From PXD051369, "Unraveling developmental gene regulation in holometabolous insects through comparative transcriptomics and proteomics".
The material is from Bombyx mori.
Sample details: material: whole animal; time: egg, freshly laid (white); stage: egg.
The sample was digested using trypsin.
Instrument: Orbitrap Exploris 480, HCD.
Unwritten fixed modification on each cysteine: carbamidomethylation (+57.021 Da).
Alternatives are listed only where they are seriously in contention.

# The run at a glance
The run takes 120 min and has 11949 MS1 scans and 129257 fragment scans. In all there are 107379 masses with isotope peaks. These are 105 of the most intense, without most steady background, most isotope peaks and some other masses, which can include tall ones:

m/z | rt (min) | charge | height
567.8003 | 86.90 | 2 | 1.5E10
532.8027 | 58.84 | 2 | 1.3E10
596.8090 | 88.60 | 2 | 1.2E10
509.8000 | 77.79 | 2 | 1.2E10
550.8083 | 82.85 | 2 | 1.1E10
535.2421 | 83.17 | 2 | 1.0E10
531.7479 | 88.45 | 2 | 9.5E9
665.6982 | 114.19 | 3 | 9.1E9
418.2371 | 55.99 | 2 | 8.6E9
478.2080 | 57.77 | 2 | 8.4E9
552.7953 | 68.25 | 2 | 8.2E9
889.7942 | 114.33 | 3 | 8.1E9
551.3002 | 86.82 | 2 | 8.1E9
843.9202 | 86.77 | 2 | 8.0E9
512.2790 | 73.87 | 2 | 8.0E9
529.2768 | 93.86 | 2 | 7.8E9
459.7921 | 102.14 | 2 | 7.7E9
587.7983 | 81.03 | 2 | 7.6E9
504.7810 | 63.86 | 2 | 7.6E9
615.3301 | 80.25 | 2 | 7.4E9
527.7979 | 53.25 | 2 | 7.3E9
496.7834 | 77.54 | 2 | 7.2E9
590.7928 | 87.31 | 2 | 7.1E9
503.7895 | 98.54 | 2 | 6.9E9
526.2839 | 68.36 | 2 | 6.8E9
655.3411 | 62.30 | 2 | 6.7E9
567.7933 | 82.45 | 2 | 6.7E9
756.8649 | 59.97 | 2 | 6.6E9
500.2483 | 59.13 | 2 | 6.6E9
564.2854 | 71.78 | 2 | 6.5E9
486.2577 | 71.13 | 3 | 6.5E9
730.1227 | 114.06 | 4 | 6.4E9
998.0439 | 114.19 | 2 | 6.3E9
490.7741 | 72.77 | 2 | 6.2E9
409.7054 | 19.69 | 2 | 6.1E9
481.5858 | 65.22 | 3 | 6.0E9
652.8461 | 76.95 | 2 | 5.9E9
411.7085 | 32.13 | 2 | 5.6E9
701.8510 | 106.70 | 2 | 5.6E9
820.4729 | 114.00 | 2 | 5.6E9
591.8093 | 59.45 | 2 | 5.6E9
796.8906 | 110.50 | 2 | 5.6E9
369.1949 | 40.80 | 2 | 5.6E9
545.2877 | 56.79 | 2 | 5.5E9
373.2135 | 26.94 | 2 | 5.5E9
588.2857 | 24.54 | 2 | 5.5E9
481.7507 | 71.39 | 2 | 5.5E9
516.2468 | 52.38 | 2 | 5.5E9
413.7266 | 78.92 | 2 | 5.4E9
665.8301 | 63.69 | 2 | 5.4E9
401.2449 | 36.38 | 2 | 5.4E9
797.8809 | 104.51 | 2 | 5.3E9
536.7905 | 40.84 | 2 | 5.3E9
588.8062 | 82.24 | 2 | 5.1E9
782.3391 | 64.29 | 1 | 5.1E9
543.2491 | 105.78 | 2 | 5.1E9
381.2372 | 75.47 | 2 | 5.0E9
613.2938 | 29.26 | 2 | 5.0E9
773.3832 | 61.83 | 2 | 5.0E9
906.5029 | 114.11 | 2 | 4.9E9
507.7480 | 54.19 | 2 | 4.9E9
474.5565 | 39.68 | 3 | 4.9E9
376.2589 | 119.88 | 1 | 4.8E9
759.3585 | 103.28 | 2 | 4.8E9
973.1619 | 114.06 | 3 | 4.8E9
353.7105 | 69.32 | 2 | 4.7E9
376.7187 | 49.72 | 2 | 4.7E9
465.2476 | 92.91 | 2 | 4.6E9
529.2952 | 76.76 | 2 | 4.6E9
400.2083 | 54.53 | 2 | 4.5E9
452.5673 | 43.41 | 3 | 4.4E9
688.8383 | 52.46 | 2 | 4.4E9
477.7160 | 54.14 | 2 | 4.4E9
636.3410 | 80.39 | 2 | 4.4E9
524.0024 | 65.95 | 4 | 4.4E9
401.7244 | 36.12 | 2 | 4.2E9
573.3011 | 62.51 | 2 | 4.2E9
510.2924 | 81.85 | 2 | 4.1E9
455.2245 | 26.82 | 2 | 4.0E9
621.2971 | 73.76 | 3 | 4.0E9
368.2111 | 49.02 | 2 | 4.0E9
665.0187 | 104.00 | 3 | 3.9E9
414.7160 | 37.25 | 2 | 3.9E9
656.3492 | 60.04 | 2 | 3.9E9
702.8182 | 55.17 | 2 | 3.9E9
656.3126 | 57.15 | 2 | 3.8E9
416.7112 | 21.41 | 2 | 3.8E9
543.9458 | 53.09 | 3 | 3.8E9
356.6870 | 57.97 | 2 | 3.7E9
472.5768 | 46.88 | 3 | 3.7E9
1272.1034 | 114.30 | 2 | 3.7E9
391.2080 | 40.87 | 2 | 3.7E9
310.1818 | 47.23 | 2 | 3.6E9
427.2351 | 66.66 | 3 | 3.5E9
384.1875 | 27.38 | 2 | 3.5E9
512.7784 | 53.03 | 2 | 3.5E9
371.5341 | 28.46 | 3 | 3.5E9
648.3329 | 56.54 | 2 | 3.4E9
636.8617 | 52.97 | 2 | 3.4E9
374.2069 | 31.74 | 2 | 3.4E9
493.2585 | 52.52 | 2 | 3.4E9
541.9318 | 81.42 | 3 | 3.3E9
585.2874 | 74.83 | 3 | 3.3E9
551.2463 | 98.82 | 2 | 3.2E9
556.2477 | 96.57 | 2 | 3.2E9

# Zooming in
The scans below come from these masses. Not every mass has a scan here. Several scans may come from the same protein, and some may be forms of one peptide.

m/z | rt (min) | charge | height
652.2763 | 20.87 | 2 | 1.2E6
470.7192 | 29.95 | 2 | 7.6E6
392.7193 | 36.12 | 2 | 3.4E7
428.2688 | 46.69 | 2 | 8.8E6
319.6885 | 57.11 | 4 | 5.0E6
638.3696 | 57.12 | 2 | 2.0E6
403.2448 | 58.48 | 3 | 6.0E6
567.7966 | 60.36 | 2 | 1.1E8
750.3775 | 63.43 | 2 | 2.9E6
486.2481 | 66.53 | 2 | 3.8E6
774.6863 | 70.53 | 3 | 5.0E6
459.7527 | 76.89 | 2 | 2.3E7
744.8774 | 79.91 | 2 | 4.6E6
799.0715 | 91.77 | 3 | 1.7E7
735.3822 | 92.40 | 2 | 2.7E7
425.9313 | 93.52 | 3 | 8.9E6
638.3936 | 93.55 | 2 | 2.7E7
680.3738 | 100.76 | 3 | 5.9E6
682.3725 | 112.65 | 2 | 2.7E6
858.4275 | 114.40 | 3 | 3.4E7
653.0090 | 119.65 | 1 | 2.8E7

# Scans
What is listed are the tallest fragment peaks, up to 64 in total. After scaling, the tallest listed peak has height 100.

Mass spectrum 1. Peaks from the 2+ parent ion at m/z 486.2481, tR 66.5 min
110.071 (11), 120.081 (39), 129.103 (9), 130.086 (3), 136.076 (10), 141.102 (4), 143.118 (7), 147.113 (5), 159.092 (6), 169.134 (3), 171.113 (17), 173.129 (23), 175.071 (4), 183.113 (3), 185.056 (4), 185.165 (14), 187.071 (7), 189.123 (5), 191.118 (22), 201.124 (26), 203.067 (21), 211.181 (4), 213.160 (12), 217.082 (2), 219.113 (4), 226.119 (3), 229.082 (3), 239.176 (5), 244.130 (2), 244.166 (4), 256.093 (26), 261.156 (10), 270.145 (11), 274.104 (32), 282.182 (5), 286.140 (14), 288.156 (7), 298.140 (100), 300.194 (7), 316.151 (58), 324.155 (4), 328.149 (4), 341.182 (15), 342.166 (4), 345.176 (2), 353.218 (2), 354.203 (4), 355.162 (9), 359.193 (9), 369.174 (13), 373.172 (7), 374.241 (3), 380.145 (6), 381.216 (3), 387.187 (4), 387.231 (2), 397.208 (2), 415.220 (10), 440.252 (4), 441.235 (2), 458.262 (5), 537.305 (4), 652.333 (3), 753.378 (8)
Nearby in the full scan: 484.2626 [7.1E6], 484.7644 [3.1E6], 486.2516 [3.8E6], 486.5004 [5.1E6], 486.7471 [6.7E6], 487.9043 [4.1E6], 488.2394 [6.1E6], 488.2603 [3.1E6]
Peaks accounted for:
| m/z | ion |
|---|---|
| 147.113 | y1 +K |
| 261.156 | y2 +N |
| 374.241 | y3 +L |
| 537.305 | y4 +Y |
| 652.333 | y5 +D |
| 753.378 | y6 +T |
| 219.113 | b2 +AF |
| 129.103 | y1-H2O |
| 130.086 | y1-NH3 |
| 244.130 | y2-NH3 |
| 191.118 | a2 |
| 120.081 | imm(F) |
| 136.076 | imm(Y) |
Ranked matches:
1) AFTDYLNK [90%]
Source protein: Protein MEMO1 (A0A8R2AJF4)

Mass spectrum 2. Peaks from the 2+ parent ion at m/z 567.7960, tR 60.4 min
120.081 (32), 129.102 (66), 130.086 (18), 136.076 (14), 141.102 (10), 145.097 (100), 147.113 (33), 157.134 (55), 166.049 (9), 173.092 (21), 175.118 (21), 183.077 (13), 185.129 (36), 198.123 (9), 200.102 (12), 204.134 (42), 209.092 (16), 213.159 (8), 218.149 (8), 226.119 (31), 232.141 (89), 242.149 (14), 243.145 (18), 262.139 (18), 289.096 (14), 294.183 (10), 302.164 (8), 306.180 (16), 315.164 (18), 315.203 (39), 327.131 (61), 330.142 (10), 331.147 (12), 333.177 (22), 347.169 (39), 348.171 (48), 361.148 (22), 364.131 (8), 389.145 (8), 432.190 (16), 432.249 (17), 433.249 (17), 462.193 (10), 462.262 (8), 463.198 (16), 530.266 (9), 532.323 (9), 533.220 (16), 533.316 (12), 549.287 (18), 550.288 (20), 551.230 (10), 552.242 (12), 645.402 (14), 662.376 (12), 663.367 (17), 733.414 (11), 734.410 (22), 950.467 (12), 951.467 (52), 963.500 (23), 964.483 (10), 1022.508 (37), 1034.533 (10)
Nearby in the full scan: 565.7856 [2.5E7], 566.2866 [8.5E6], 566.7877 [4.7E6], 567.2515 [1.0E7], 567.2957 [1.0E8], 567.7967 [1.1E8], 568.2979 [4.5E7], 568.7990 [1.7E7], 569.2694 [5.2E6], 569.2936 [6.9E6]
Peaks accounted for:
| m/z | ion |
|---|---|
| 147.113 | y1 +K |
| 262.139 | y2 +D |
| 462.262 | y4 +SL |
| 549.287 | y5 +S |
| 662.376 | y6 +L |
| 733.414 | y7 +A |
| 950.467 | y9 +GC |
| 185.129 | b2 +IA |
| 242.149 | b3 +G |
| 129.102 | y1-H2O |
| 130.086 | y1-NH3 |
| 157.134 | a2 |
Ranked matches:
1) IAGCALSSLDK [99%]
Source protein: Protein MEMO1 (A0A8R2AJF4)

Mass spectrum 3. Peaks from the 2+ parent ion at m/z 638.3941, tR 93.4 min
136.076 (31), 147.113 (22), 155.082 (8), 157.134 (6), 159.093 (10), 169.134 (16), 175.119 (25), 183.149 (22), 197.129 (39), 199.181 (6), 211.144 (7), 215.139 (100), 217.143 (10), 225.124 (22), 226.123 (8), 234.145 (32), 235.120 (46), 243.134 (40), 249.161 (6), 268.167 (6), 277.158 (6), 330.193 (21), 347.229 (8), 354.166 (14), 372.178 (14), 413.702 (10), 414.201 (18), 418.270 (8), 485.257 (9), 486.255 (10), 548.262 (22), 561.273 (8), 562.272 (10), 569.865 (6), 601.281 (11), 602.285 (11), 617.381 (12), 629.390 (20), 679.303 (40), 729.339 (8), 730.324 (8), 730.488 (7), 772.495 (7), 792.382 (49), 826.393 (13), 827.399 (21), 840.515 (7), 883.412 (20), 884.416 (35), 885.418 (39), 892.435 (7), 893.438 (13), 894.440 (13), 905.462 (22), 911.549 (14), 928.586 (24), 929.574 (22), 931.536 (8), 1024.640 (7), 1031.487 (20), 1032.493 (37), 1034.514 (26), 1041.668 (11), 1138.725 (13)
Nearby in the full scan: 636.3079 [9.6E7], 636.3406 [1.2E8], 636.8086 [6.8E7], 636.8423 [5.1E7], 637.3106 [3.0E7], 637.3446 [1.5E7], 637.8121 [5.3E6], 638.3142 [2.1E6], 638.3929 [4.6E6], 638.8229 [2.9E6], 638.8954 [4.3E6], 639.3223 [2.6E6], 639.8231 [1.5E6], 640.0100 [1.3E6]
Peaks accounted for:
| m/z | ion |
|---|---|
| 147.113 | y1 +K |
| 234.145 | y2 +S |
| 347.229 | y3 +I |
| 418.270 | y4 +A |
| 772.495 | y7 +LLQ |
| 928.586 | y9 +GV |
| 1041.668 | y10 +I |
| 1138.725 | y11 +P |
| 569.865 | y11++ |
| 235.120 | b2 +HP |
| 617.381 | b6 |
| 330.193 | b3-H2O |
| 840.515 | b8-H2O |
| 911.549 | b9-H2O |
| 1024.640 | b10-H2O |
| 629.390 | p-H2O++ |
| 268.167 | internal PIG |
Ranked matches:
1) HPIGVLLQAISK [99%]
Source protein: Protein MEMO1 (A0A8R2AJF4)
Further peaks fit a co-eluting peptide: ELEILMMQNR/2 at m/z 638.82, with y1 175.119, b2 243.134, b3 372.178, y4 548.262, y5 679.303, y6 792.382, y8 1034.514

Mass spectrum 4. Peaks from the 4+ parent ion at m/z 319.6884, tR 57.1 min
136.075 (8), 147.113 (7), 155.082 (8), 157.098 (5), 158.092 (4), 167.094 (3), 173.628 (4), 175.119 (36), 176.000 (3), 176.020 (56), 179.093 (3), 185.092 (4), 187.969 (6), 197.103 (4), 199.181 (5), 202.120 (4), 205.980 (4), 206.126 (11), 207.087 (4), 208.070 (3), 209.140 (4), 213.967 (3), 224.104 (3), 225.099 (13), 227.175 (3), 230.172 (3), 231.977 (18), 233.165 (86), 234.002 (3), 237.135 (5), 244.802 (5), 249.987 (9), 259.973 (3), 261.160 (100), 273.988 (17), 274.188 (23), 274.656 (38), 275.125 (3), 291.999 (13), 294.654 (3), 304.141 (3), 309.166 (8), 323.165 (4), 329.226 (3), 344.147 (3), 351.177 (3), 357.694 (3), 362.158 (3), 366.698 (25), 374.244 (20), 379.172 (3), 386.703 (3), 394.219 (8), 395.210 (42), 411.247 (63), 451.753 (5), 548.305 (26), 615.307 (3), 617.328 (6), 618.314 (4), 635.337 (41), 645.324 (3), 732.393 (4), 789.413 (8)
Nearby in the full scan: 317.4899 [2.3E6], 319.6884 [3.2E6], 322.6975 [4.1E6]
Peaks accounted for:
| m/z | ion |
|---|---|
| 175.119 | y1 +R |
| 274.188 | y2 +V |
| 411.247 | y3 +H |
| 206.126 | y3++ |
| 548.305 | y4 +H |
| 274.656 | y4++ |
| 635.337 | y5 +S |
| 732.393 | y6 +P |
| 366.698 | y6++ |
| 244.802 | y6+++ |
| 789.413 | y7 +G |
| 395.210 | y7++ |
| 451.753 | y8++ +L |
| 261.160 | b2 +IF |
| 374.244 | b3 +I |
| 158.092 | y1-NH3 |
| 394.219 | y3-NH3 |
| 617.328 | y5-H2O |
| 618.314 | y5-NH3 |
| 309.166 | y5-H2O++ |
| 357.694 | y6-H2O++ |
| 233.165 | a2 |
| 155.082 | internal GP |
| 157.098 | internal PS-CO |
| 185.092 | internal PS |
| 197.103 | internal SH-CO |
| 199.181 | internal IL-CO |
| 207.087 | internal SH-H2O |
| 209.140 | internal HV-CO |
| 225.099 | internal SH |
| 227.175 | internal IL |
| 237.135 | internal HV |
| 275.125 | internal HH |
| 344.147 | internal SHH-H2O |
| 362.158 | internal SHH |
| 379.172 | internal GPSH |
Ranked matches:
1) IFILGPSHHVR [99%]
Source protein: Protein MEMO1 (A0A8R2AJF4)

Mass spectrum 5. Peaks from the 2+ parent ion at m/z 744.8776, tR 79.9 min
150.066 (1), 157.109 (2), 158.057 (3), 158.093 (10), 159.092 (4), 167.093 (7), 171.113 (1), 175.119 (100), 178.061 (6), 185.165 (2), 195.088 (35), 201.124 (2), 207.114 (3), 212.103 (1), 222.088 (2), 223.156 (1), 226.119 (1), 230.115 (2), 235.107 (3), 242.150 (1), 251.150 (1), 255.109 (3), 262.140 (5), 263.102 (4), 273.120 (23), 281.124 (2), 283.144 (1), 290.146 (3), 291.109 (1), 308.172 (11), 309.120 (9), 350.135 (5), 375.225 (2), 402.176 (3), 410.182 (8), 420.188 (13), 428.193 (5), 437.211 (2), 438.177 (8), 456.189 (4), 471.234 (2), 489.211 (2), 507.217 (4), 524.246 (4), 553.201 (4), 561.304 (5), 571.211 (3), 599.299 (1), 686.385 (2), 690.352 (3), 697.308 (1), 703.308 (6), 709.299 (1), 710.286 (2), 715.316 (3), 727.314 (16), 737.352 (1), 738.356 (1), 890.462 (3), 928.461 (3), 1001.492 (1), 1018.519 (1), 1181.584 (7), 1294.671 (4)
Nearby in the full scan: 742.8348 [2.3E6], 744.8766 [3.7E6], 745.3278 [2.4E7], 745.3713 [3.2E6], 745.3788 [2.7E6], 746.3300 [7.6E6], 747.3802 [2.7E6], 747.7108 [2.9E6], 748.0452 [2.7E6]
Peaks accounted for:
| m/z | ion |
|---|---|
| 262.140 | y2 +DK |
| 375.225 | y3 +L |
| 561.304 | y4 +W |
| 690.352 | y5 +E |
| 890.462 | y7 +SI |
| 1018.519 | y8 +Q |
| 1181.584 | y9 +Y |
| 1294.671 | y10 +I |
| 195.088 | b2 +GH |
| 308.172 | b3 +I |
| 471.234 | b4 +Y |
| 599.299 | b5 +Q |
| 928.461 | b8 +SIE |
| 1001.492 | y8-NH3 |
| 167.093 | a2 |
| 159.092 | imm(W) |
Ranked matches:
1) GHIYQSIEWLDK [99%]
Source protein: Protein MEMO1 (A0A8R2AJF4)

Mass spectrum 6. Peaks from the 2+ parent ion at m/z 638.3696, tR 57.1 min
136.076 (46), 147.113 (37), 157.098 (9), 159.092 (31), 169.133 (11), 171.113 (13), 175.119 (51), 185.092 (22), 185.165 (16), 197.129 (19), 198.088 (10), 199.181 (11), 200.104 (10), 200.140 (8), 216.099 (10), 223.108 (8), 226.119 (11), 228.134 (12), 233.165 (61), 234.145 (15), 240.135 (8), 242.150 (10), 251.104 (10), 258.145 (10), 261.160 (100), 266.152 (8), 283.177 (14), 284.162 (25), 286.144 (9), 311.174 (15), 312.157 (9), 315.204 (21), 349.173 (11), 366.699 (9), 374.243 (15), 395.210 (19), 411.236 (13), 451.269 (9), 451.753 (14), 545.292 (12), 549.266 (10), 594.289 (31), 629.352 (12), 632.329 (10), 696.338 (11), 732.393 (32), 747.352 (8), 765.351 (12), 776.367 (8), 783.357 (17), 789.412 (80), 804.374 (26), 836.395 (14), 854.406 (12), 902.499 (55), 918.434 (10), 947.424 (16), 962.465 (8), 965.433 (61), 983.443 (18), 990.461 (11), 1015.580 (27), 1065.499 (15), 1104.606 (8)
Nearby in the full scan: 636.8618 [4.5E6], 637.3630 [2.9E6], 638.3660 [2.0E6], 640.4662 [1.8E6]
Same neutral mass as scan 4, at another charge and at about the same time. Recurring here: that scan's b2, b3, y1, y6, y6++, y7, y7++ and y8++.
Peaks accounted for:
| m/z | ion |
|---|---|
| 175.119 | y1 +R |
| 732.393 | y6 |
| 366.699 | y6++ |
| 789.412 | y7 +G |
| 395.210 | y7++ |
| 902.499 | y8 +L |
| 451.753 | y8++ |
| 1015.580 | y9 +I |
| 261.160 | b2 +IF |
| 374.243 | b3 +I |
| 233.165 | a2 |
Ranked matches:
1) IFILGPSHHVR [98%]
Source protein: Protein MEMO1 (A0A8R2AJF4)

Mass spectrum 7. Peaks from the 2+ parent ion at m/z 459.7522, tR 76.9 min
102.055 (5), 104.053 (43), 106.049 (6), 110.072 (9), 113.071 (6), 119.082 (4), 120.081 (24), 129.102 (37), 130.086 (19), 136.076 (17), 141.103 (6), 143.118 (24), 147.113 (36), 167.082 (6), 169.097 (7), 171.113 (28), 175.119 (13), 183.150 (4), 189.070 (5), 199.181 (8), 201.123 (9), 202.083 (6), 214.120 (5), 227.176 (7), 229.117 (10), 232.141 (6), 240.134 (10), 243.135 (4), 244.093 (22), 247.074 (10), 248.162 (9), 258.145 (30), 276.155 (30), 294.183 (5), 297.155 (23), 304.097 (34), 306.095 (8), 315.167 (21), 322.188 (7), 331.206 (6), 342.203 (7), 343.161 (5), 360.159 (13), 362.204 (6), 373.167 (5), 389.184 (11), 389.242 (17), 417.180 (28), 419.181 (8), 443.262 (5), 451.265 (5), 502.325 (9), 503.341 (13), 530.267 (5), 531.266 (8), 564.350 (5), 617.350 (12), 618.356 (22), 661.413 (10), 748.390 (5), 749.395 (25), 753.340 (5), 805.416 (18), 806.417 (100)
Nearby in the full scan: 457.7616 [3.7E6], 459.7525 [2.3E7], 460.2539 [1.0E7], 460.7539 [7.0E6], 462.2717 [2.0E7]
Peaks accounted for:
| m/z | ion |
|---|---|
| 147.113 | y1 +K |
| 276.155 | y2 +E |
| 389.242 | y3 +I |
| 502.325 | y4 +L |
| 617.350 | y5 +D |
| 748.390 | y6 +M |
| 805.416 | y7 +G |
| 171.113 | b2 +LG |
| 417.180 | b4 +MD |
| 530.267 | b5 +L |
| 129.102 | y1-H2O |
| 130.086 | y1-NH3 |
| 258.145 | y2-H2O |
| 143.118 | a2 |
| 389.184 | a4 |
| 304.097 | internal GMD |
| 342.203 | internal DLI |
| 360.159 | internal MDL |
| 102.055 | imm(E) |
| 104.053 | imm(M) |
Ranked matches:
1) LGMDLIEK [99%]
Source protein: Protein MEMO1 (A0A8R2AJF4)

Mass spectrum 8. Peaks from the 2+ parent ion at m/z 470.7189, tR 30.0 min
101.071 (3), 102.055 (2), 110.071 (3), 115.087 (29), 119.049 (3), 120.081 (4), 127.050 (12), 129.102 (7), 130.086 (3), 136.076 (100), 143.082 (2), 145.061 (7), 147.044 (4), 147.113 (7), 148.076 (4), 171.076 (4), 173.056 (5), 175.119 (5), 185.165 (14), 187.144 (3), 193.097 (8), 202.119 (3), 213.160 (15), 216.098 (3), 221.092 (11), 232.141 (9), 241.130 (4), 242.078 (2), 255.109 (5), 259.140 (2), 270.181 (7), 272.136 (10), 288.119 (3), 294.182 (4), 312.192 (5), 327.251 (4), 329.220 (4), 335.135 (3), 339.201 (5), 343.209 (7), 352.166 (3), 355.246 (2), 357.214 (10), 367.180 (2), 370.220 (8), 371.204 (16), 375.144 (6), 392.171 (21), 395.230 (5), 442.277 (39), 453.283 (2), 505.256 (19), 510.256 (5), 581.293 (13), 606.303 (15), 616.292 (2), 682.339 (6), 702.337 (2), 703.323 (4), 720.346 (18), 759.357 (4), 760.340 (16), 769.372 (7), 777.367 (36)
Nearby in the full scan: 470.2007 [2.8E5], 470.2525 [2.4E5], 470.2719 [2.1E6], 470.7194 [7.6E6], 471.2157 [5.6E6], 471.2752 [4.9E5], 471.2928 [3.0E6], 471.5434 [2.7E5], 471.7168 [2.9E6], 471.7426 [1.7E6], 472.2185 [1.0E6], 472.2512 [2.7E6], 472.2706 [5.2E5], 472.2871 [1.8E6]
Peaks accounted for:
| m/z | ion |
|---|---|
| 175.119 | y1 +R |
| 232.141 | y2 +G |
| 392.171 | y3 +C |
| 505.256 | y4 +I |
| 606.303 | y5 +T |
| 720.346 | y6 +N |
| 777.367 | y7 +G |
| 221.092 | b2 +YG |
| 335.135 | b3 +N |
| 375.144 | y3-NH3 |
| 702.337 | y6-H2O |
| 703.323 | y6-NH3 |
| 352.166 | y6-NH3++ |
| 759.357 | y7-H2O |
| 760.340 | y7-NH3 |
| 193.097 | a2 |
| 216.098 | internal NT |
| 136.076 | imm(Y) |
Ranked matches:
1) YGNTICGR [99%]
Source protein: Protein MEMO1 (A0A8R2AJF4)

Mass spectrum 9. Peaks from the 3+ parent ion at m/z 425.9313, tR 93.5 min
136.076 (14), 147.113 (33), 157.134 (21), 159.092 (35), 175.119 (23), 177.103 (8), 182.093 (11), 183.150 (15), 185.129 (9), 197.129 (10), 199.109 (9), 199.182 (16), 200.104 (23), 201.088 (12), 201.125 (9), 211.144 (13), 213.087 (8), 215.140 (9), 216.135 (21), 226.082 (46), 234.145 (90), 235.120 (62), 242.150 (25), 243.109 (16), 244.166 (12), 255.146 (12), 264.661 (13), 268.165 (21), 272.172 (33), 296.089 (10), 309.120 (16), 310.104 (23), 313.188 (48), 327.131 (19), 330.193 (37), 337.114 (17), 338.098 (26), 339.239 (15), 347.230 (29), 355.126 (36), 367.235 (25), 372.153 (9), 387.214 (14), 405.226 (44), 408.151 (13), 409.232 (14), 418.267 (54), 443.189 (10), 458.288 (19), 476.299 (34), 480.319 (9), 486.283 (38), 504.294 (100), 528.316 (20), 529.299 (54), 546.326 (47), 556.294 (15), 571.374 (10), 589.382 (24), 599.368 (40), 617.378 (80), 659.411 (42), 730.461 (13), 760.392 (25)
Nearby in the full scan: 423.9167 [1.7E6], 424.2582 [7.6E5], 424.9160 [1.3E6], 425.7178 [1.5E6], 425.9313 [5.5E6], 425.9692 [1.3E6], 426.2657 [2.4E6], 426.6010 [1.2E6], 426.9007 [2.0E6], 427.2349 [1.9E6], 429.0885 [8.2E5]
Same neutral mass as scan 3, in a different charge state and at about the same time. Shared peaks include that scan's b2, b6, y1, y2, y3 and y4.
Peaks accounted for:
| m/z | ion |
|---|---|
| 147.113 | y1 +K |
| 234.145 | y2 +S |
| 347.230 | y3 +I |
| 418.267 | y4 +A |
| 546.326 | y5 +Q |
| 659.411 | y6 +L |
| 235.120 | b2 +HP |
| 405.226 | b4 +IG |
| 504.294 | b5 +V |
| 617.378 | b6 +L |
| 730.461 | b7 +L |
| 216.135 | y2-H2O |
| 201.125 | y4-NH3++ |
| 528.316 | y5-H2O |
| 529.299 | y5-NH3 |
| 264.661 | y5-H2O++ |
| 330.193 | b3-H2O |
| 387.214 | b4-H2O |
| 486.283 | b5-H2O |
| 599.368 | b6-H2O |
| 476.299 | a5 |
| 589.382 | a6 |
| 157.134 | internal AI-CO |
| 183.150 | internal PI-CO |
| 185.129 | internal AI |
| 200.104 | internal QA |
| 211.144 | internal PI |
| 242.150 | internal LQ |
| 268.165 | internal PIG |
| 313.188 | internal LQA |
| 367.235 | internal PIGV |
| 480.319 | internal PIGVL |
Ranked matches:
1) HPIGVLLQAISK [99%]
Source protein: Protein MEMO1 (A0A8R2AJF4)
Further peaks fit a co-eluting peptide: NQEAIAAEIGFFHPR/4 at m/z 425.72, with y1 175.119, b2 243.109, y2 272.172, b3 372.153, y3 409.232, b4 443.189, y6 760.392

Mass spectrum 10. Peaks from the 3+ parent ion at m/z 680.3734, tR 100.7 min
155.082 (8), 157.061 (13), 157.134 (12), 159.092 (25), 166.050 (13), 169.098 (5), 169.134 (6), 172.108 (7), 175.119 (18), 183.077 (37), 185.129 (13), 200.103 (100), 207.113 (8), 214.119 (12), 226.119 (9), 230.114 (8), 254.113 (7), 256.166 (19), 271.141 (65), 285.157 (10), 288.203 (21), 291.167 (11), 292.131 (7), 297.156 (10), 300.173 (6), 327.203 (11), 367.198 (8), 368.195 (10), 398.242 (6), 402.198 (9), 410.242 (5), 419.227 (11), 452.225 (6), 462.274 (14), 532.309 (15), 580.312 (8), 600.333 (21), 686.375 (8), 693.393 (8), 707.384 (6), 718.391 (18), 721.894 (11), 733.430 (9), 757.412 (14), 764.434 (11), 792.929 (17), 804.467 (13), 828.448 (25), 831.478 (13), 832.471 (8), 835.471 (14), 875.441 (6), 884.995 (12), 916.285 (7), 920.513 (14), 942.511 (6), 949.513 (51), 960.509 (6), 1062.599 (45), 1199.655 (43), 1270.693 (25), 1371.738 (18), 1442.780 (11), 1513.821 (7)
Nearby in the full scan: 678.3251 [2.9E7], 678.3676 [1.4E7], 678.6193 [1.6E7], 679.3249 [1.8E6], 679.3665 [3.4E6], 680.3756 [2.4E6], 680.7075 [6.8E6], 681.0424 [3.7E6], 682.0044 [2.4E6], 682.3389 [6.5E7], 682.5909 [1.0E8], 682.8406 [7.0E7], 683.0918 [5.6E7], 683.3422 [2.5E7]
Peaks accounted for:
| m/z | ion |
|---|---|
| 175.119 | y1 +R |
| 288.203 | y2 +L |
| 580.312 | y4 +YE |
| 693.393 | y5 +L |
| 764.434 | y6 +A |
| 835.471 | y7 +A |
| 949.513 | y8 +N |
| 1062.599 | y9 +L |
| 1199.655 | y10 +H |
| 600.333 | y10++ |
| 1270.693 | y11 +A |
| 1371.738 | y12 +T |
| 686.375 | y12++ |
| 1442.780 | y13 +A |
| 721.894 | y13++ |
| 1513.821 | y14 +A |
| 757.412 | y14++ |
| 792.929 | y15++ +A |
| 828.448 | y16++ +A |
| 884.995 | y17++ +L |
| 920.513 | y18++ +A |
| 200.103 | b2 +AQ |
| 271.141 | b3 +A |
| 183.077 | b2-NH3 |
| 254.113 | b3-NH3 |
| 367.198 | b4-NH3 |
| 172.108 | a2 |
| 157.134 | internal AL-CO |
| 185.129 | internal AL |
| 214.119 | internal AAA |
| 256.166 | internal ALA |
| 285.157 | internal AAAA |
| 327.203 | internal ALAA |
| 419.227 | internal AALY |
Ranked matches:
1) AQALAAAATAHLNAALYELR [99%]
Source protein: Reticulon-like protein (A0A8R2M013)

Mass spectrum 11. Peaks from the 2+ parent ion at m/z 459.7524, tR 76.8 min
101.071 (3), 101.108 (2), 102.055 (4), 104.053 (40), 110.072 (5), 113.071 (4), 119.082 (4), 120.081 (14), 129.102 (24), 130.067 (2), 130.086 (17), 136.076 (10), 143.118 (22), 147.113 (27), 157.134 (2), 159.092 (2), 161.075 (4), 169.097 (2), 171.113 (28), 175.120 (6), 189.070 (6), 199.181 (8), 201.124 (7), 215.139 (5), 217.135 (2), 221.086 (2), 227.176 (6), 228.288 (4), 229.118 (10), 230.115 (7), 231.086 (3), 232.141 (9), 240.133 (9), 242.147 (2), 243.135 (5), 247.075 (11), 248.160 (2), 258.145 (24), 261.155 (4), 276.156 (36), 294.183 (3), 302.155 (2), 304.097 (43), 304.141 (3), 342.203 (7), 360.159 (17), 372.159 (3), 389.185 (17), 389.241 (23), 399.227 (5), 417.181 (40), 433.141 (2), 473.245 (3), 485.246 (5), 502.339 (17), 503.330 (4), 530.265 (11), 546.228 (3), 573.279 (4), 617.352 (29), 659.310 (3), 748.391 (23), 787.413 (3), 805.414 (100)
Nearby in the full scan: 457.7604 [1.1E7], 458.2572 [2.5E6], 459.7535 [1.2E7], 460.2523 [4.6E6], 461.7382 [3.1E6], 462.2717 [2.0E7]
Same precursor as scan 7 and at about the same time. Shared peaks include scan 7's b4, b5, y1, y2, y3, y5, y6 and y7.
Peaks accounted for:
| m/z | ion |
|---|---|
| 147.113 | y1 +K |
| 276.156 | y2 +E |
| 389.241 | y3 +I |
| 617.352 | y5 +DL |
| 748.391 | y6 +M |
| 805.414 | y7 +G |
| 171.113 | b2 +LG |
| 302.155 | b3 +M |
| 417.181 | b4 +D |
| 530.265 | b5 +L |
| 129.102 | y1-H2O |
| 130.086 | y1-NH3 |
| 258.145 | y2-H2O |
| 143.118 | a2 |
| 389.185 | a4 |
| 161.075 | internal GM-CO |
| 189.070 | internal GM |
| 199.181 | internal LI-CO |
| 201.124 | internal DL-CO |
| 215.139 | internal IE-CO |
| 227.176 | internal LI |
| 229.118 | internal DL |
| 243.135 | internal IE |
| 247.075 | internal MD |
| 304.097 | internal GMD |
| 342.203 | internal DLI |
| 360.159 | internal MDL |
| 473.245 | internal MDLI |
| 101.108 | imm(K) |
| 102.055 | imm(E) |
| 104.053 | imm(M) |
Ranked matches:
1) LGMDLIEK [99%]
Source protein: Protein MEMO1 (A0A8R2AJF4)

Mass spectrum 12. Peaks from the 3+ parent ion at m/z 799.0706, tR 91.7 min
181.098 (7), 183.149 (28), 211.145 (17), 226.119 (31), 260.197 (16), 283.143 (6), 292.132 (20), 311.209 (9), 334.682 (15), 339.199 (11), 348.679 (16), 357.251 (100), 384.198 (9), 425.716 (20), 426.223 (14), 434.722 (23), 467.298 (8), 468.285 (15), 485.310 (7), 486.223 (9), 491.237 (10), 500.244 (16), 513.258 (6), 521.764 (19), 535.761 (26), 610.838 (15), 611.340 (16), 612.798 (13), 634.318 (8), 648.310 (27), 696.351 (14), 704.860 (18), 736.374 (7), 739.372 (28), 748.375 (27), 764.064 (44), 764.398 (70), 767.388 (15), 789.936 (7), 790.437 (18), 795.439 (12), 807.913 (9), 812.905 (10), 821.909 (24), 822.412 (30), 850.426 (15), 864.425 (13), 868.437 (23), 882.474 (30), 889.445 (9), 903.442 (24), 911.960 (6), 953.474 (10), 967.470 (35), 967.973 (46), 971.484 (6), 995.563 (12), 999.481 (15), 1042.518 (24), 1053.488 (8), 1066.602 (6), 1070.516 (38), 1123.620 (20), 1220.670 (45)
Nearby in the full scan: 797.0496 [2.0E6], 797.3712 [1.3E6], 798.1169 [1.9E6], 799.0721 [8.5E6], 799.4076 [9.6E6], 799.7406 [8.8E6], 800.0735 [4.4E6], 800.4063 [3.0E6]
Peaks accounted for: no assignments
Ranked matches: not identified

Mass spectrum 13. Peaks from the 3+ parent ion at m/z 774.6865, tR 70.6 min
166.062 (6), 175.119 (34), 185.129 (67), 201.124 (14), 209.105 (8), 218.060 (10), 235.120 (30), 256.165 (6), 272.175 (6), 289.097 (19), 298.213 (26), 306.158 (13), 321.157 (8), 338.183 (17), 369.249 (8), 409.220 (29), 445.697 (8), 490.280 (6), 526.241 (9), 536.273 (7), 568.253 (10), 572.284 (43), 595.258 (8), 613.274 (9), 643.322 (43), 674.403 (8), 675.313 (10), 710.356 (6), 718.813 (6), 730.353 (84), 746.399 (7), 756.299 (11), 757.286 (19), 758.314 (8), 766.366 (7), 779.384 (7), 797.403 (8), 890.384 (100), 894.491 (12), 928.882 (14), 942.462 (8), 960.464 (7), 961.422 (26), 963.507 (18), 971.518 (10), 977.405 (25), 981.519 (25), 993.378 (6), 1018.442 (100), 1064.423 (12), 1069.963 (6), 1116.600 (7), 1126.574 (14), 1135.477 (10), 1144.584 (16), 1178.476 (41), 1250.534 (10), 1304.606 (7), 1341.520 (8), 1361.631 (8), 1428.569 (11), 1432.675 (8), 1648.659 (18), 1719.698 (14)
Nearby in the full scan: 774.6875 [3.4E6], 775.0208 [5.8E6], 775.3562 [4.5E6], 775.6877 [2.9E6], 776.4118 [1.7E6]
Peaks accounted for:
| m/z | ion |
|---|---|
| 175.119 | y1 +R |
| 338.183 | y2 +Y |
| 409.220 | y3 +A |
| 572.284 | y4 +Y |
| 643.322 | y5 +A |
| 730.353 | y6 +S |
| 890.384 | y7 +C |
| 445.697 | y7++ |
| 961.422 | y8 +A |
| 1018.442 | y9 +G |
| 1178.476 | y10 +C |
| 1428.569 | y12 +SY |
| 1648.659 | y14 +GY |
| 1719.698 | y15 +A |
| 928.882 | y16++ +H |
| 977.405 | y17++ +P |
| 185.129 | b2 +AI |
| 298.213 | b3 +I |
| 369.249 | b4 +A |
| 674.403 | b7 +PHA |
| 894.491 | b9 +GY |
| 981.519 | b10 +S |
| 1144.584 | b11 +Y |
| 1304.606 | b12 +C |
| 1361.631 | b13 +G |
| 1432.675 | b14 +A |
| 321.157 | y2-NH3 |
| 963.507 | b10-H2O |
| 1126.574 | b11-H2O |
| 209.105 | internal HA |
| 218.060 | internal CG |
| 235.120 | internal PH |
| 289.097 | internal CGA |
| 306.158 | internal APH |
| 526.241 | internal PHAGY |
| 613.274 | internal PHAGYS |
Ranked matches:
1) AIIAPHAGYSYCGACSAYAYR [99%]
Source protein: Protein MEMO1 (A0A8R2AJF4)

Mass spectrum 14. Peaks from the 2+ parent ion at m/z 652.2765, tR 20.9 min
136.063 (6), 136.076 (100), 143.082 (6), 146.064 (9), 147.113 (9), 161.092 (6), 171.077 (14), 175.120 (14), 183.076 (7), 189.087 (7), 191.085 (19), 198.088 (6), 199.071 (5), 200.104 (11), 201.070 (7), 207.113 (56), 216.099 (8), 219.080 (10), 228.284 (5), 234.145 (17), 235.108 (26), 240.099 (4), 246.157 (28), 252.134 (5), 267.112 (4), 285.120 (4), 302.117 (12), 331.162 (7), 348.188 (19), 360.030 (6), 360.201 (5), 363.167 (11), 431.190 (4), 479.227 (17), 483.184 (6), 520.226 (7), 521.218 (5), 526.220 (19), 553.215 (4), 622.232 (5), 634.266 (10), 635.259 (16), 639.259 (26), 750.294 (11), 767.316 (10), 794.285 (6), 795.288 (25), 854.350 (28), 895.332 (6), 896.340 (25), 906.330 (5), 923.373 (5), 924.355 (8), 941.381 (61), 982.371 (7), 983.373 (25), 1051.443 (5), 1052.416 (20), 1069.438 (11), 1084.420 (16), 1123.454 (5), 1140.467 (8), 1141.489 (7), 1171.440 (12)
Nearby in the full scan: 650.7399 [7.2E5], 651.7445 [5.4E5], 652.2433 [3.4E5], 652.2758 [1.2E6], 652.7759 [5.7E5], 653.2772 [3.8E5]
Peaks accounted for:
| m/z | ion |
|---|---|
| 147.113 | y1 +K |
| 234.145 | y2 +S |
| 348.188 | y3 +N |
| 479.227 | y4 +M |
| 639.259 | y5 +C |
| 767.316 | y6 +Q |
| 854.350 | y7 +S |
| 941.381 | y8 +S |
| 1069.438 | y9 +Q |
| 1140.467 | y10 +A |
| 235.108 | b2 +YA |
| 363.167 | b3 +Q |
| 331.162 | y3-NH3 |
| 622.232 | y5-NH3 |
| 750.294 | y6-NH3 |
| 923.373 | y8-H2O |
| 924.355 | y8-NH3 |
| 1052.416 | y9-NH3 |
| 526.220 | y9-H2O++ |
| 1123.454 | y10-NH3 |
| 207.113 | a2 |
| 198.088 | internal QS-H2O |
| 200.104 | internal AQ |
| 216.099 | internal QS |
| 431.190 | internal QSSQ |
| 136.076 | imm(Y) |
Ranked matches:
1) YAQSSQCMNSK [99%]
Source protein: Protein MEMO1 (A0A8R2AJF4)

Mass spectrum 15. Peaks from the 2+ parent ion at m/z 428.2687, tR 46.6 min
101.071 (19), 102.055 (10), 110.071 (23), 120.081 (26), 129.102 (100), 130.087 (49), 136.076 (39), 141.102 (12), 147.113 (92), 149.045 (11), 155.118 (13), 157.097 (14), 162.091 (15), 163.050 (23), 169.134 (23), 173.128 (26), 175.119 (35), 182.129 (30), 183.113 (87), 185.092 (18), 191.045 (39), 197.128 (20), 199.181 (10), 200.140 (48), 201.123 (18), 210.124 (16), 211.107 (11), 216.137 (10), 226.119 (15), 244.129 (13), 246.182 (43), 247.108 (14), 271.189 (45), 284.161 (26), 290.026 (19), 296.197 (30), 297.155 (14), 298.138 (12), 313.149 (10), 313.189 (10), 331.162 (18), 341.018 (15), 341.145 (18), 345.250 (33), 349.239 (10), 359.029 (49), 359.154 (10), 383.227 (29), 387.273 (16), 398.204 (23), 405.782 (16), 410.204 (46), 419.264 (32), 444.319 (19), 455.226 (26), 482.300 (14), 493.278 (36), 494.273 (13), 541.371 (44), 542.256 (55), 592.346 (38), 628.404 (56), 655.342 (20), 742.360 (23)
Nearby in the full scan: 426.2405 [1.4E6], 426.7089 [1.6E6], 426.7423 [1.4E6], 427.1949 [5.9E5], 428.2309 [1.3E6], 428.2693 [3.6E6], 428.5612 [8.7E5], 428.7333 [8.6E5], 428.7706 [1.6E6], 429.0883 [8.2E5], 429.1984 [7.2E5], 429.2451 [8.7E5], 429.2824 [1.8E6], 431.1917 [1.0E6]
Peaks accounted for:
| m/z | ion |
|---|---|
| 147.113 | y1 +K |
| 246.182 | y2 +V |
| 345.250 | y3 +V |
| 444.319 | y4 +V |
| 541.371 | y5 +P |
| 271.189 | y5++ |
| 628.404 | y6 +S |
| 129.102 | y1-H2O |
| 130.087 | y1-NH3 |
| 210.124 | b2-H2O |
| 211.107 | b2-NH3 |
| 297.155 | b3-H2O |
| 298.138 | b3-NH3 |
| 493.278 | b5-H2O |
| 592.346 | b6-H2O |
| 101.071 | a1 |
| 200.140 | a2 |
| 419.264 | p-H2O++ |
| 284.161 | internal VSP |
| 296.197 | internal PVV |
| 383.227 | internal VSPV |
Ranked matches:
1) QVSPVVVK [99%]
Source protein: Protein MEMO1 (A0A8R2AJF4)

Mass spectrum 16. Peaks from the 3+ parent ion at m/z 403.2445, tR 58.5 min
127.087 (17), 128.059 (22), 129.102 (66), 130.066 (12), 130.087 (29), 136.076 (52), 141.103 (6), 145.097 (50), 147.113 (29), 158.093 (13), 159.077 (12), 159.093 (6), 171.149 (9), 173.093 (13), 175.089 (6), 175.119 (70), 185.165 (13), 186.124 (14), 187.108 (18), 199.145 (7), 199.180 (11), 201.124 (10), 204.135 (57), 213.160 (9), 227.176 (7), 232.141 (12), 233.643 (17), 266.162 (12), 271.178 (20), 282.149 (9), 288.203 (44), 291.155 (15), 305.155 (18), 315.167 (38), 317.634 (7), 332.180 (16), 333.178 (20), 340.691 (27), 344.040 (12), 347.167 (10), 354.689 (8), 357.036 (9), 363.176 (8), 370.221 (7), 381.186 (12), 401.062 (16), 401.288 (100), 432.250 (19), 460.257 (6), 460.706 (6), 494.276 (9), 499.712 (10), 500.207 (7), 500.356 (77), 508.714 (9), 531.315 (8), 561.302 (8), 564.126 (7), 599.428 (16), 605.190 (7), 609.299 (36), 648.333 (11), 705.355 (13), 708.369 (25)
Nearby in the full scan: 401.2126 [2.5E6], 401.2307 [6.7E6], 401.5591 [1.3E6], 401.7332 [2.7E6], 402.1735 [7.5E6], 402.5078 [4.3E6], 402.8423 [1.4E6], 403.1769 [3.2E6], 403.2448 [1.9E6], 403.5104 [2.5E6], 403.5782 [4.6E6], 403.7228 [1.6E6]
Peaks accounted for:
| m/z | ion |
|---|---|
| 175.119 | y1 +R |
| 288.203 | y2 +I |
| 401.288 | y3 +I |
| 500.356 | y4 +V |
| 599.428 | y5 +V |
| 266.162 | b2 +HK |
| 381.186 | b3 +D |
| 494.276 | b4 +I |
| 609.299 | b5 +D |
| 305.155 | b5++ |
| 708.369 | b6 +V |
| 354.689 | b6++ |
| 158.093 | y1-NH3 |
| 271.178 | y2-NH3 |
| 363.176 | b3-H2O |
Ranked matches:
1) HKDIDVVIIR [99%]
Source protein: Isocitrate dehydrogenase (100329146, D2Y061)

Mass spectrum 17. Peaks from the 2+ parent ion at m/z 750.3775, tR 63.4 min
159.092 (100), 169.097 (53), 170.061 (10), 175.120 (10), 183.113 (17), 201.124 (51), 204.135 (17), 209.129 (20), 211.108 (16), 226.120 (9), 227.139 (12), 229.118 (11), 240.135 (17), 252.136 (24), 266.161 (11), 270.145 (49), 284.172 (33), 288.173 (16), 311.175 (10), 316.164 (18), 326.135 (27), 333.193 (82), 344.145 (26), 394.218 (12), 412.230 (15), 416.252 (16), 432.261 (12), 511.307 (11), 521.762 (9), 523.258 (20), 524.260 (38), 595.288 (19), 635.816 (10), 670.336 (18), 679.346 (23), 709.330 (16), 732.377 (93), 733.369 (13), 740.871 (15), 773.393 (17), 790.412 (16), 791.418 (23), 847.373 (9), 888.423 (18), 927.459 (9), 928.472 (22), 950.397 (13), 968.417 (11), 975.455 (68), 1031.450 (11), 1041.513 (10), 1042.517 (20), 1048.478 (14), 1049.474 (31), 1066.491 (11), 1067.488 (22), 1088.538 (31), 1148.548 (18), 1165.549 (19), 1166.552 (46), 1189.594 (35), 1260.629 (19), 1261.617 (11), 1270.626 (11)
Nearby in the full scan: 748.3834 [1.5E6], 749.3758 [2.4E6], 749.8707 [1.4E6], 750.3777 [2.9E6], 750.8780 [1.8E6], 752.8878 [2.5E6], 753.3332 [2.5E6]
Peaks accounted for:
| m/z | ion |
|---|---|
| 284.172 | y2 +HK |
| 412.230 | y3 +Q |
| 511.307 | y4 +V |
| 773.393 | y6 +FD |
| 888.423 | y7 +D |
| 975.455 | y8 +S |
| 1189.594 | y10 +TL |
| 595.288 | y10++ |
| 1260.629 | y11 +A |
| 679.346 | y12++ +P |
| 240.135 | b3 +AAP |
| 311.175 | b4 +A |
| 1088.538 | b11 |
| 266.161 | y2-H2O |
| 394.218 | y3-H2O |
| 670.336 | y12-H2O++ |
| 252.136 | internal PAT-H2O |
| 270.145 | internal PAT |
Ranked matches:
1) AAPATLSDFDVQHK [99%]
Source protein: Isocitrate dehydrogenase (100329146, D2Y061)
Further peaks fit a co-eluting peptide: EVDINHGDSVVWK/2 at m/z 749.37, with b2 229.118, y2 333.193, b3 344.145, y3 432.261, y7 790.412, y9 1041.513, b11 1165.549

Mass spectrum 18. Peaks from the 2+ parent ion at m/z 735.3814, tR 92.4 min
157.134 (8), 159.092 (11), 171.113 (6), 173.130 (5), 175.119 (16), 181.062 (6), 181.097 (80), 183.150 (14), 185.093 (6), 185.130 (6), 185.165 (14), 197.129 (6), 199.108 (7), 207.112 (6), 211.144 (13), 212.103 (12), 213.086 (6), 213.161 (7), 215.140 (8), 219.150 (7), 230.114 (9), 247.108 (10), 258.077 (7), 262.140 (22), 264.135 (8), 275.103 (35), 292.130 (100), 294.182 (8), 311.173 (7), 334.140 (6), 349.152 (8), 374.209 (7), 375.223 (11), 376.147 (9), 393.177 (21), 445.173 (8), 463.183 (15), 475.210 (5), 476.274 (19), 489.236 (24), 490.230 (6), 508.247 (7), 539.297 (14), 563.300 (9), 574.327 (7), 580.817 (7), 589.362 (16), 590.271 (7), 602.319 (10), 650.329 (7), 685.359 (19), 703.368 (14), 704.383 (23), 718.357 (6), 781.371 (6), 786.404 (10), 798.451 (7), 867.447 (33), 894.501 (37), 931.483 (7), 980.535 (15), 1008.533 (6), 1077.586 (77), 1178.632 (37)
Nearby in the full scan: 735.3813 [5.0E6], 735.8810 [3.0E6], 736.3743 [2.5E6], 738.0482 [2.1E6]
Peaks accounted for:
| m/z | ion |
|---|---|
| 262.140 | y2 +DK |
| 375.223 | y3 +I |
| 476.274 | y4 +T |
| 589.362 | y5 +L |
| 704.383 | y6 +D |
| 867.447 | y7 +Y |
| 980.535 | y8 +L |
| 1077.586 | y9 +P |
| 539.297 | y9++ |
| 1178.632 | y10 +T |
| 292.130 | b2 +YQ |
| 393.177 | b3 +T |
| 490.230 | b4 +P |
| 580.817 | y10-H2O++ |
| 275.103 | b2-NH3 |
| 376.147 | b3-NH3 |
| 264.135 | a2 |
| 171.113 | internal TP-CO |
| 181.097 | internal TP-H2O |
| 183.150 | internal PL-CO |
| 197.129 | internal LT-H2O |
| 199.108 | internal TP |
| 211.144 | internal PL |
| 212.103 | internal QT-H2O |
| 215.140 | internal LT |
| 230.114 | internal QT |
| 374.209 | internal PLY |
| 489.236 | internal PLYD |
| 602.319 | internal PLYDL |
| 703.368 | internal PLYDLT |
Ranked matches:
1) YQTPLYDLTIDK [99%]
Source protein: Protein MEMO1 (A0A8R2AJF4)

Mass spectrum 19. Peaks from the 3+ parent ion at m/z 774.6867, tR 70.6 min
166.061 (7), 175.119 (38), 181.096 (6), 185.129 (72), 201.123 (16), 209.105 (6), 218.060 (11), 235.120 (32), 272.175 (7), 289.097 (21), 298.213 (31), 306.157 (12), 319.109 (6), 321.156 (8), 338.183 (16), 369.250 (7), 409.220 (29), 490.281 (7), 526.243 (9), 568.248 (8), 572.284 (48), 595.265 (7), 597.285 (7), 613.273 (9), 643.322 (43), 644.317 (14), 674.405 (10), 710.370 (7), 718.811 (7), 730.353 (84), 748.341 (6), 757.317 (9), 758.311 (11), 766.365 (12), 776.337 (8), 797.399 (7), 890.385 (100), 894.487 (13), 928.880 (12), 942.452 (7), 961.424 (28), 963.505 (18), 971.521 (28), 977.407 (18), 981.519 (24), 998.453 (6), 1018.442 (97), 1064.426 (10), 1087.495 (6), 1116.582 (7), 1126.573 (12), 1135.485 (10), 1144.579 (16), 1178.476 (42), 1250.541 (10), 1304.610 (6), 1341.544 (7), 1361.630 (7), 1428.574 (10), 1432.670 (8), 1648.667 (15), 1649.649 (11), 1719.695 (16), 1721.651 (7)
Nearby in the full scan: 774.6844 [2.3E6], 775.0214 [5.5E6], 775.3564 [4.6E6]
The same precursor as scan 13 and at about the same time. The peaks in common include scan 13's y8, y9, y10, y12, y14, y15, y16++ and y17++.
Peaks accounted for:
| m/z | ion |
|---|---|
| 175.119 | y1 +R |
| 338.183 | y2 +Y |
| 409.220 | y3 +A |
| 572.284 | y4 +Y |
| 643.322 | y5 +A |
| 730.353 | y6 +S |
| 890.385 | y7 +C |
| 961.424 | y8 +A |
| 1018.442 | y9 +G |
| 1178.476 | y10 +C |
| 1341.544 | y11 +Y |
| 1428.574 | y12 +S |
| 1648.667 | y14 +GY |
| 1719.695 | y15 +A |
| 928.880 | y16++ +H |
| 977.407 | y17++ +P |
| 185.129 | b2 +AI |
| 298.213 | b3 +I |
| 369.250 | b4 +A |
| 674.405 | b7 +PHA |
| 894.487 | b9 +GY |
| 981.519 | b10 +S |
| 1144.579 | b11 +Y |
| 1304.610 | b12 +C |
| 1361.630 | b13 +G |
| 1432.670 | b14 +A |
| 321.156 | y2-NH3 |
| 963.505 | b10-H2O |
| 1126.573 | b11-H2O |
| 1116.582 | a11 |
| 209.105 | internal HA |
| 218.060 | internal CG |
| 235.120 | internal PH |
| 289.097 | internal CGA |
| 306.157 | internal APH |
| 319.109 | internal ACS |
| 526.243 | internal PHAGY |
| 613.273 | internal PHAGYS |
Ranked matches:
1) AIIAPHAGYSYCGACSAYAYR [99%]
Source protein: Protein MEMO1 (A0A8R2AJF4)

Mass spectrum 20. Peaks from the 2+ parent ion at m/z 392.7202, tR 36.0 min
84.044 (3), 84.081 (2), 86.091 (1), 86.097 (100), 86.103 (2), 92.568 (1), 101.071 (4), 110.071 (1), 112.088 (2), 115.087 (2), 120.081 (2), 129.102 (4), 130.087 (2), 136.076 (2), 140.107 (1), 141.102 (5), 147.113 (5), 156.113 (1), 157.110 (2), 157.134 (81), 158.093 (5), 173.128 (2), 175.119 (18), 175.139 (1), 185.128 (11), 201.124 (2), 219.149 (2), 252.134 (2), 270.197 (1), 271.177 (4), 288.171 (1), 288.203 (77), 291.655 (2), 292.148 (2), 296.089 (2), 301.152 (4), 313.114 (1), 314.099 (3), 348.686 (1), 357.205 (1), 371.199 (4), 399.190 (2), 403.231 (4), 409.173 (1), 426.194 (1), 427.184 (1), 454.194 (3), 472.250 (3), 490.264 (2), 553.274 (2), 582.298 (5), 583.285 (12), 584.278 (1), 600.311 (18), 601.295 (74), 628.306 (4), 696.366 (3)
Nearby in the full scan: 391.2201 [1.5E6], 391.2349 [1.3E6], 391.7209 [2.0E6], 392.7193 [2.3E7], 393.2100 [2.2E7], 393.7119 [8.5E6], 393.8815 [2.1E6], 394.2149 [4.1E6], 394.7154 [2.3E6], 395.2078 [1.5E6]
Peaks accounted for: no assignments
Ranked matches: none found

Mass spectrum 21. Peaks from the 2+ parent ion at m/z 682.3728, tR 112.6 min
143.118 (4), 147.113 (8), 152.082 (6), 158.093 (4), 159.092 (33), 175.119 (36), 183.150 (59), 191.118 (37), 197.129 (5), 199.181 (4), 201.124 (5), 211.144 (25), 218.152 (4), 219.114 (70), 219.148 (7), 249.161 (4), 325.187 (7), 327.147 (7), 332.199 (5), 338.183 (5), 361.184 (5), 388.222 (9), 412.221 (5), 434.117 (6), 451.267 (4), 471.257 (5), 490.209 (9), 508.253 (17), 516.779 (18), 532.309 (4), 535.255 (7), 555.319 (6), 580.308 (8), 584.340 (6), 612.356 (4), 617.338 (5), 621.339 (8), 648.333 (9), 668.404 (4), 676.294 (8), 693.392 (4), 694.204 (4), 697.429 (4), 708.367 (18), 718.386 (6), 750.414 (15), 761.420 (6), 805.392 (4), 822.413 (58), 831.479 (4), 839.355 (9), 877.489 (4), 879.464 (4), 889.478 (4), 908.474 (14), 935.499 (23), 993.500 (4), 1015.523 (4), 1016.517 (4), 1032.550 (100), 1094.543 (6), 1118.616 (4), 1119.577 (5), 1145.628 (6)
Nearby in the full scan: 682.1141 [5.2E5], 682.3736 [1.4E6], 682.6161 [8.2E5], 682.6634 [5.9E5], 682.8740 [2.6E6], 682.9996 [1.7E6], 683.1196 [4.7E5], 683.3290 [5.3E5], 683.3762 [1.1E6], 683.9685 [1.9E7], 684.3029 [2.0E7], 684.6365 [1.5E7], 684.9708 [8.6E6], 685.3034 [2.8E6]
Peaks accounted for:
| m/z | ion |
|---|---|
| 175.119 | y1 +R |
| 361.184 | y3 +AD |
| 508.253 | y4 +F |
| 621.339 | y5 +L |
| 708.367 | y6 +S |
| 822.413 | y7 +N |
| 935.499 | y8 +L |
| 1032.550 | y9 +P |
| 516.779 | y9++ |
| 1145.628 | y10 +L |
| 219.114 | b2 +FA |
| 332.199 | b3 +L |
| 158.093 | y1-NH3 |
| 805.392 | y7-NH3 |
| 1015.523 | y9-NH3 |
| 191.118 | a2 |
| 183.150 | internal LP-CO |
| 201.124 | internal SL |
| 211.144 | internal LP |
| 325.187 | internal PLN |
| 412.221 | internal PLNS |
Ranked matches:
1) FALPLNSLFADR [75%]

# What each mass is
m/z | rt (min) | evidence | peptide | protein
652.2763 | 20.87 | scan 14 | YAQSSQCMNSK | Protein MEMO1 (A0A8R2AJF4)
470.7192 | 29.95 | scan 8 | YGNTICGR | Protein MEMO1 (A0A8R2AJF4)
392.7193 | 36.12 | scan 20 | unlabelled | -
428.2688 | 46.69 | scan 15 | QVSPVVVK | Protein MEMO1 (A0A8R2AJF4)
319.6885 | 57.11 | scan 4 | IFILGPSHHVR | Protein MEMO1 (A0A8R2AJF4)
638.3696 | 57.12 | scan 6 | IFILGPSHHVR | Protein MEMO1 (A0A8R2AJF4)
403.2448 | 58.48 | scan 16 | HKDIDVVIIR | Isocitrate dehydrogenase (D2Y061)
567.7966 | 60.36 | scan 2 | IAGCALSSLDK | Protein MEMO1 (A0A8R2AJF4)
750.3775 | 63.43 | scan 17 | AAPATLSDFDVQHK | Isocitrate dehydrogenase (D2Y061)
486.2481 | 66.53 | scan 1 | AFTDYLNK | Protein MEMO1 (A0A8R2AJF4)
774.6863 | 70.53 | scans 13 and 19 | AIIAPHAGYSYCGACSAYAYR | Protein MEMO1 (A0A8R2AJF4)
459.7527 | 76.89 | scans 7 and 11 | LGMDLIEK | Protein MEMO1 (A0A8R2AJF4)
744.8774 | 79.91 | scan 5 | GHIYQSIEWLDK | Protein MEMO1 (A0A8R2AJF4)
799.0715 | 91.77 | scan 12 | unlabelled | -
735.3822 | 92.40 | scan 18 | YQTPLYDLTIDK | Protein MEMO1 (A0A8R2AJF4)
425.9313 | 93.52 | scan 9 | HPIGVLLQAISK | Protein MEMO1 (A0A8R2AJF4)
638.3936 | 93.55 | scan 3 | HPIGVLLQAISK | Protein MEMO1 (A0A8R2AJF4)
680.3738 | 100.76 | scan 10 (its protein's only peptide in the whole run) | AQALAAAATAHLNAALYELR | Reticulon-like protein (A0A8R2M013) (rests on one peptide)
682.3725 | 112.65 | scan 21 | FALPLNSLFADR (uncertain) | -
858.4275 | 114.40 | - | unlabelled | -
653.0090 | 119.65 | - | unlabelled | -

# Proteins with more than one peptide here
- Scans 1, 2, 3, 4, 5, 6, 7, 8, 9, 11, 13, 14, 15, 18 and 19: 11 peptides of Protein MEMO1 (A0A8R2AJF4). These scans cover residues 40-68, 70-103, 203-222, 227-254 and 271-281 of its 295 residues.
- Scans 16 and 17: 2 peptides of Isocitrate dehydrogenase (100329146, D2Y061). These scans cover residues 25-38 and 160-169 of its 388 residues.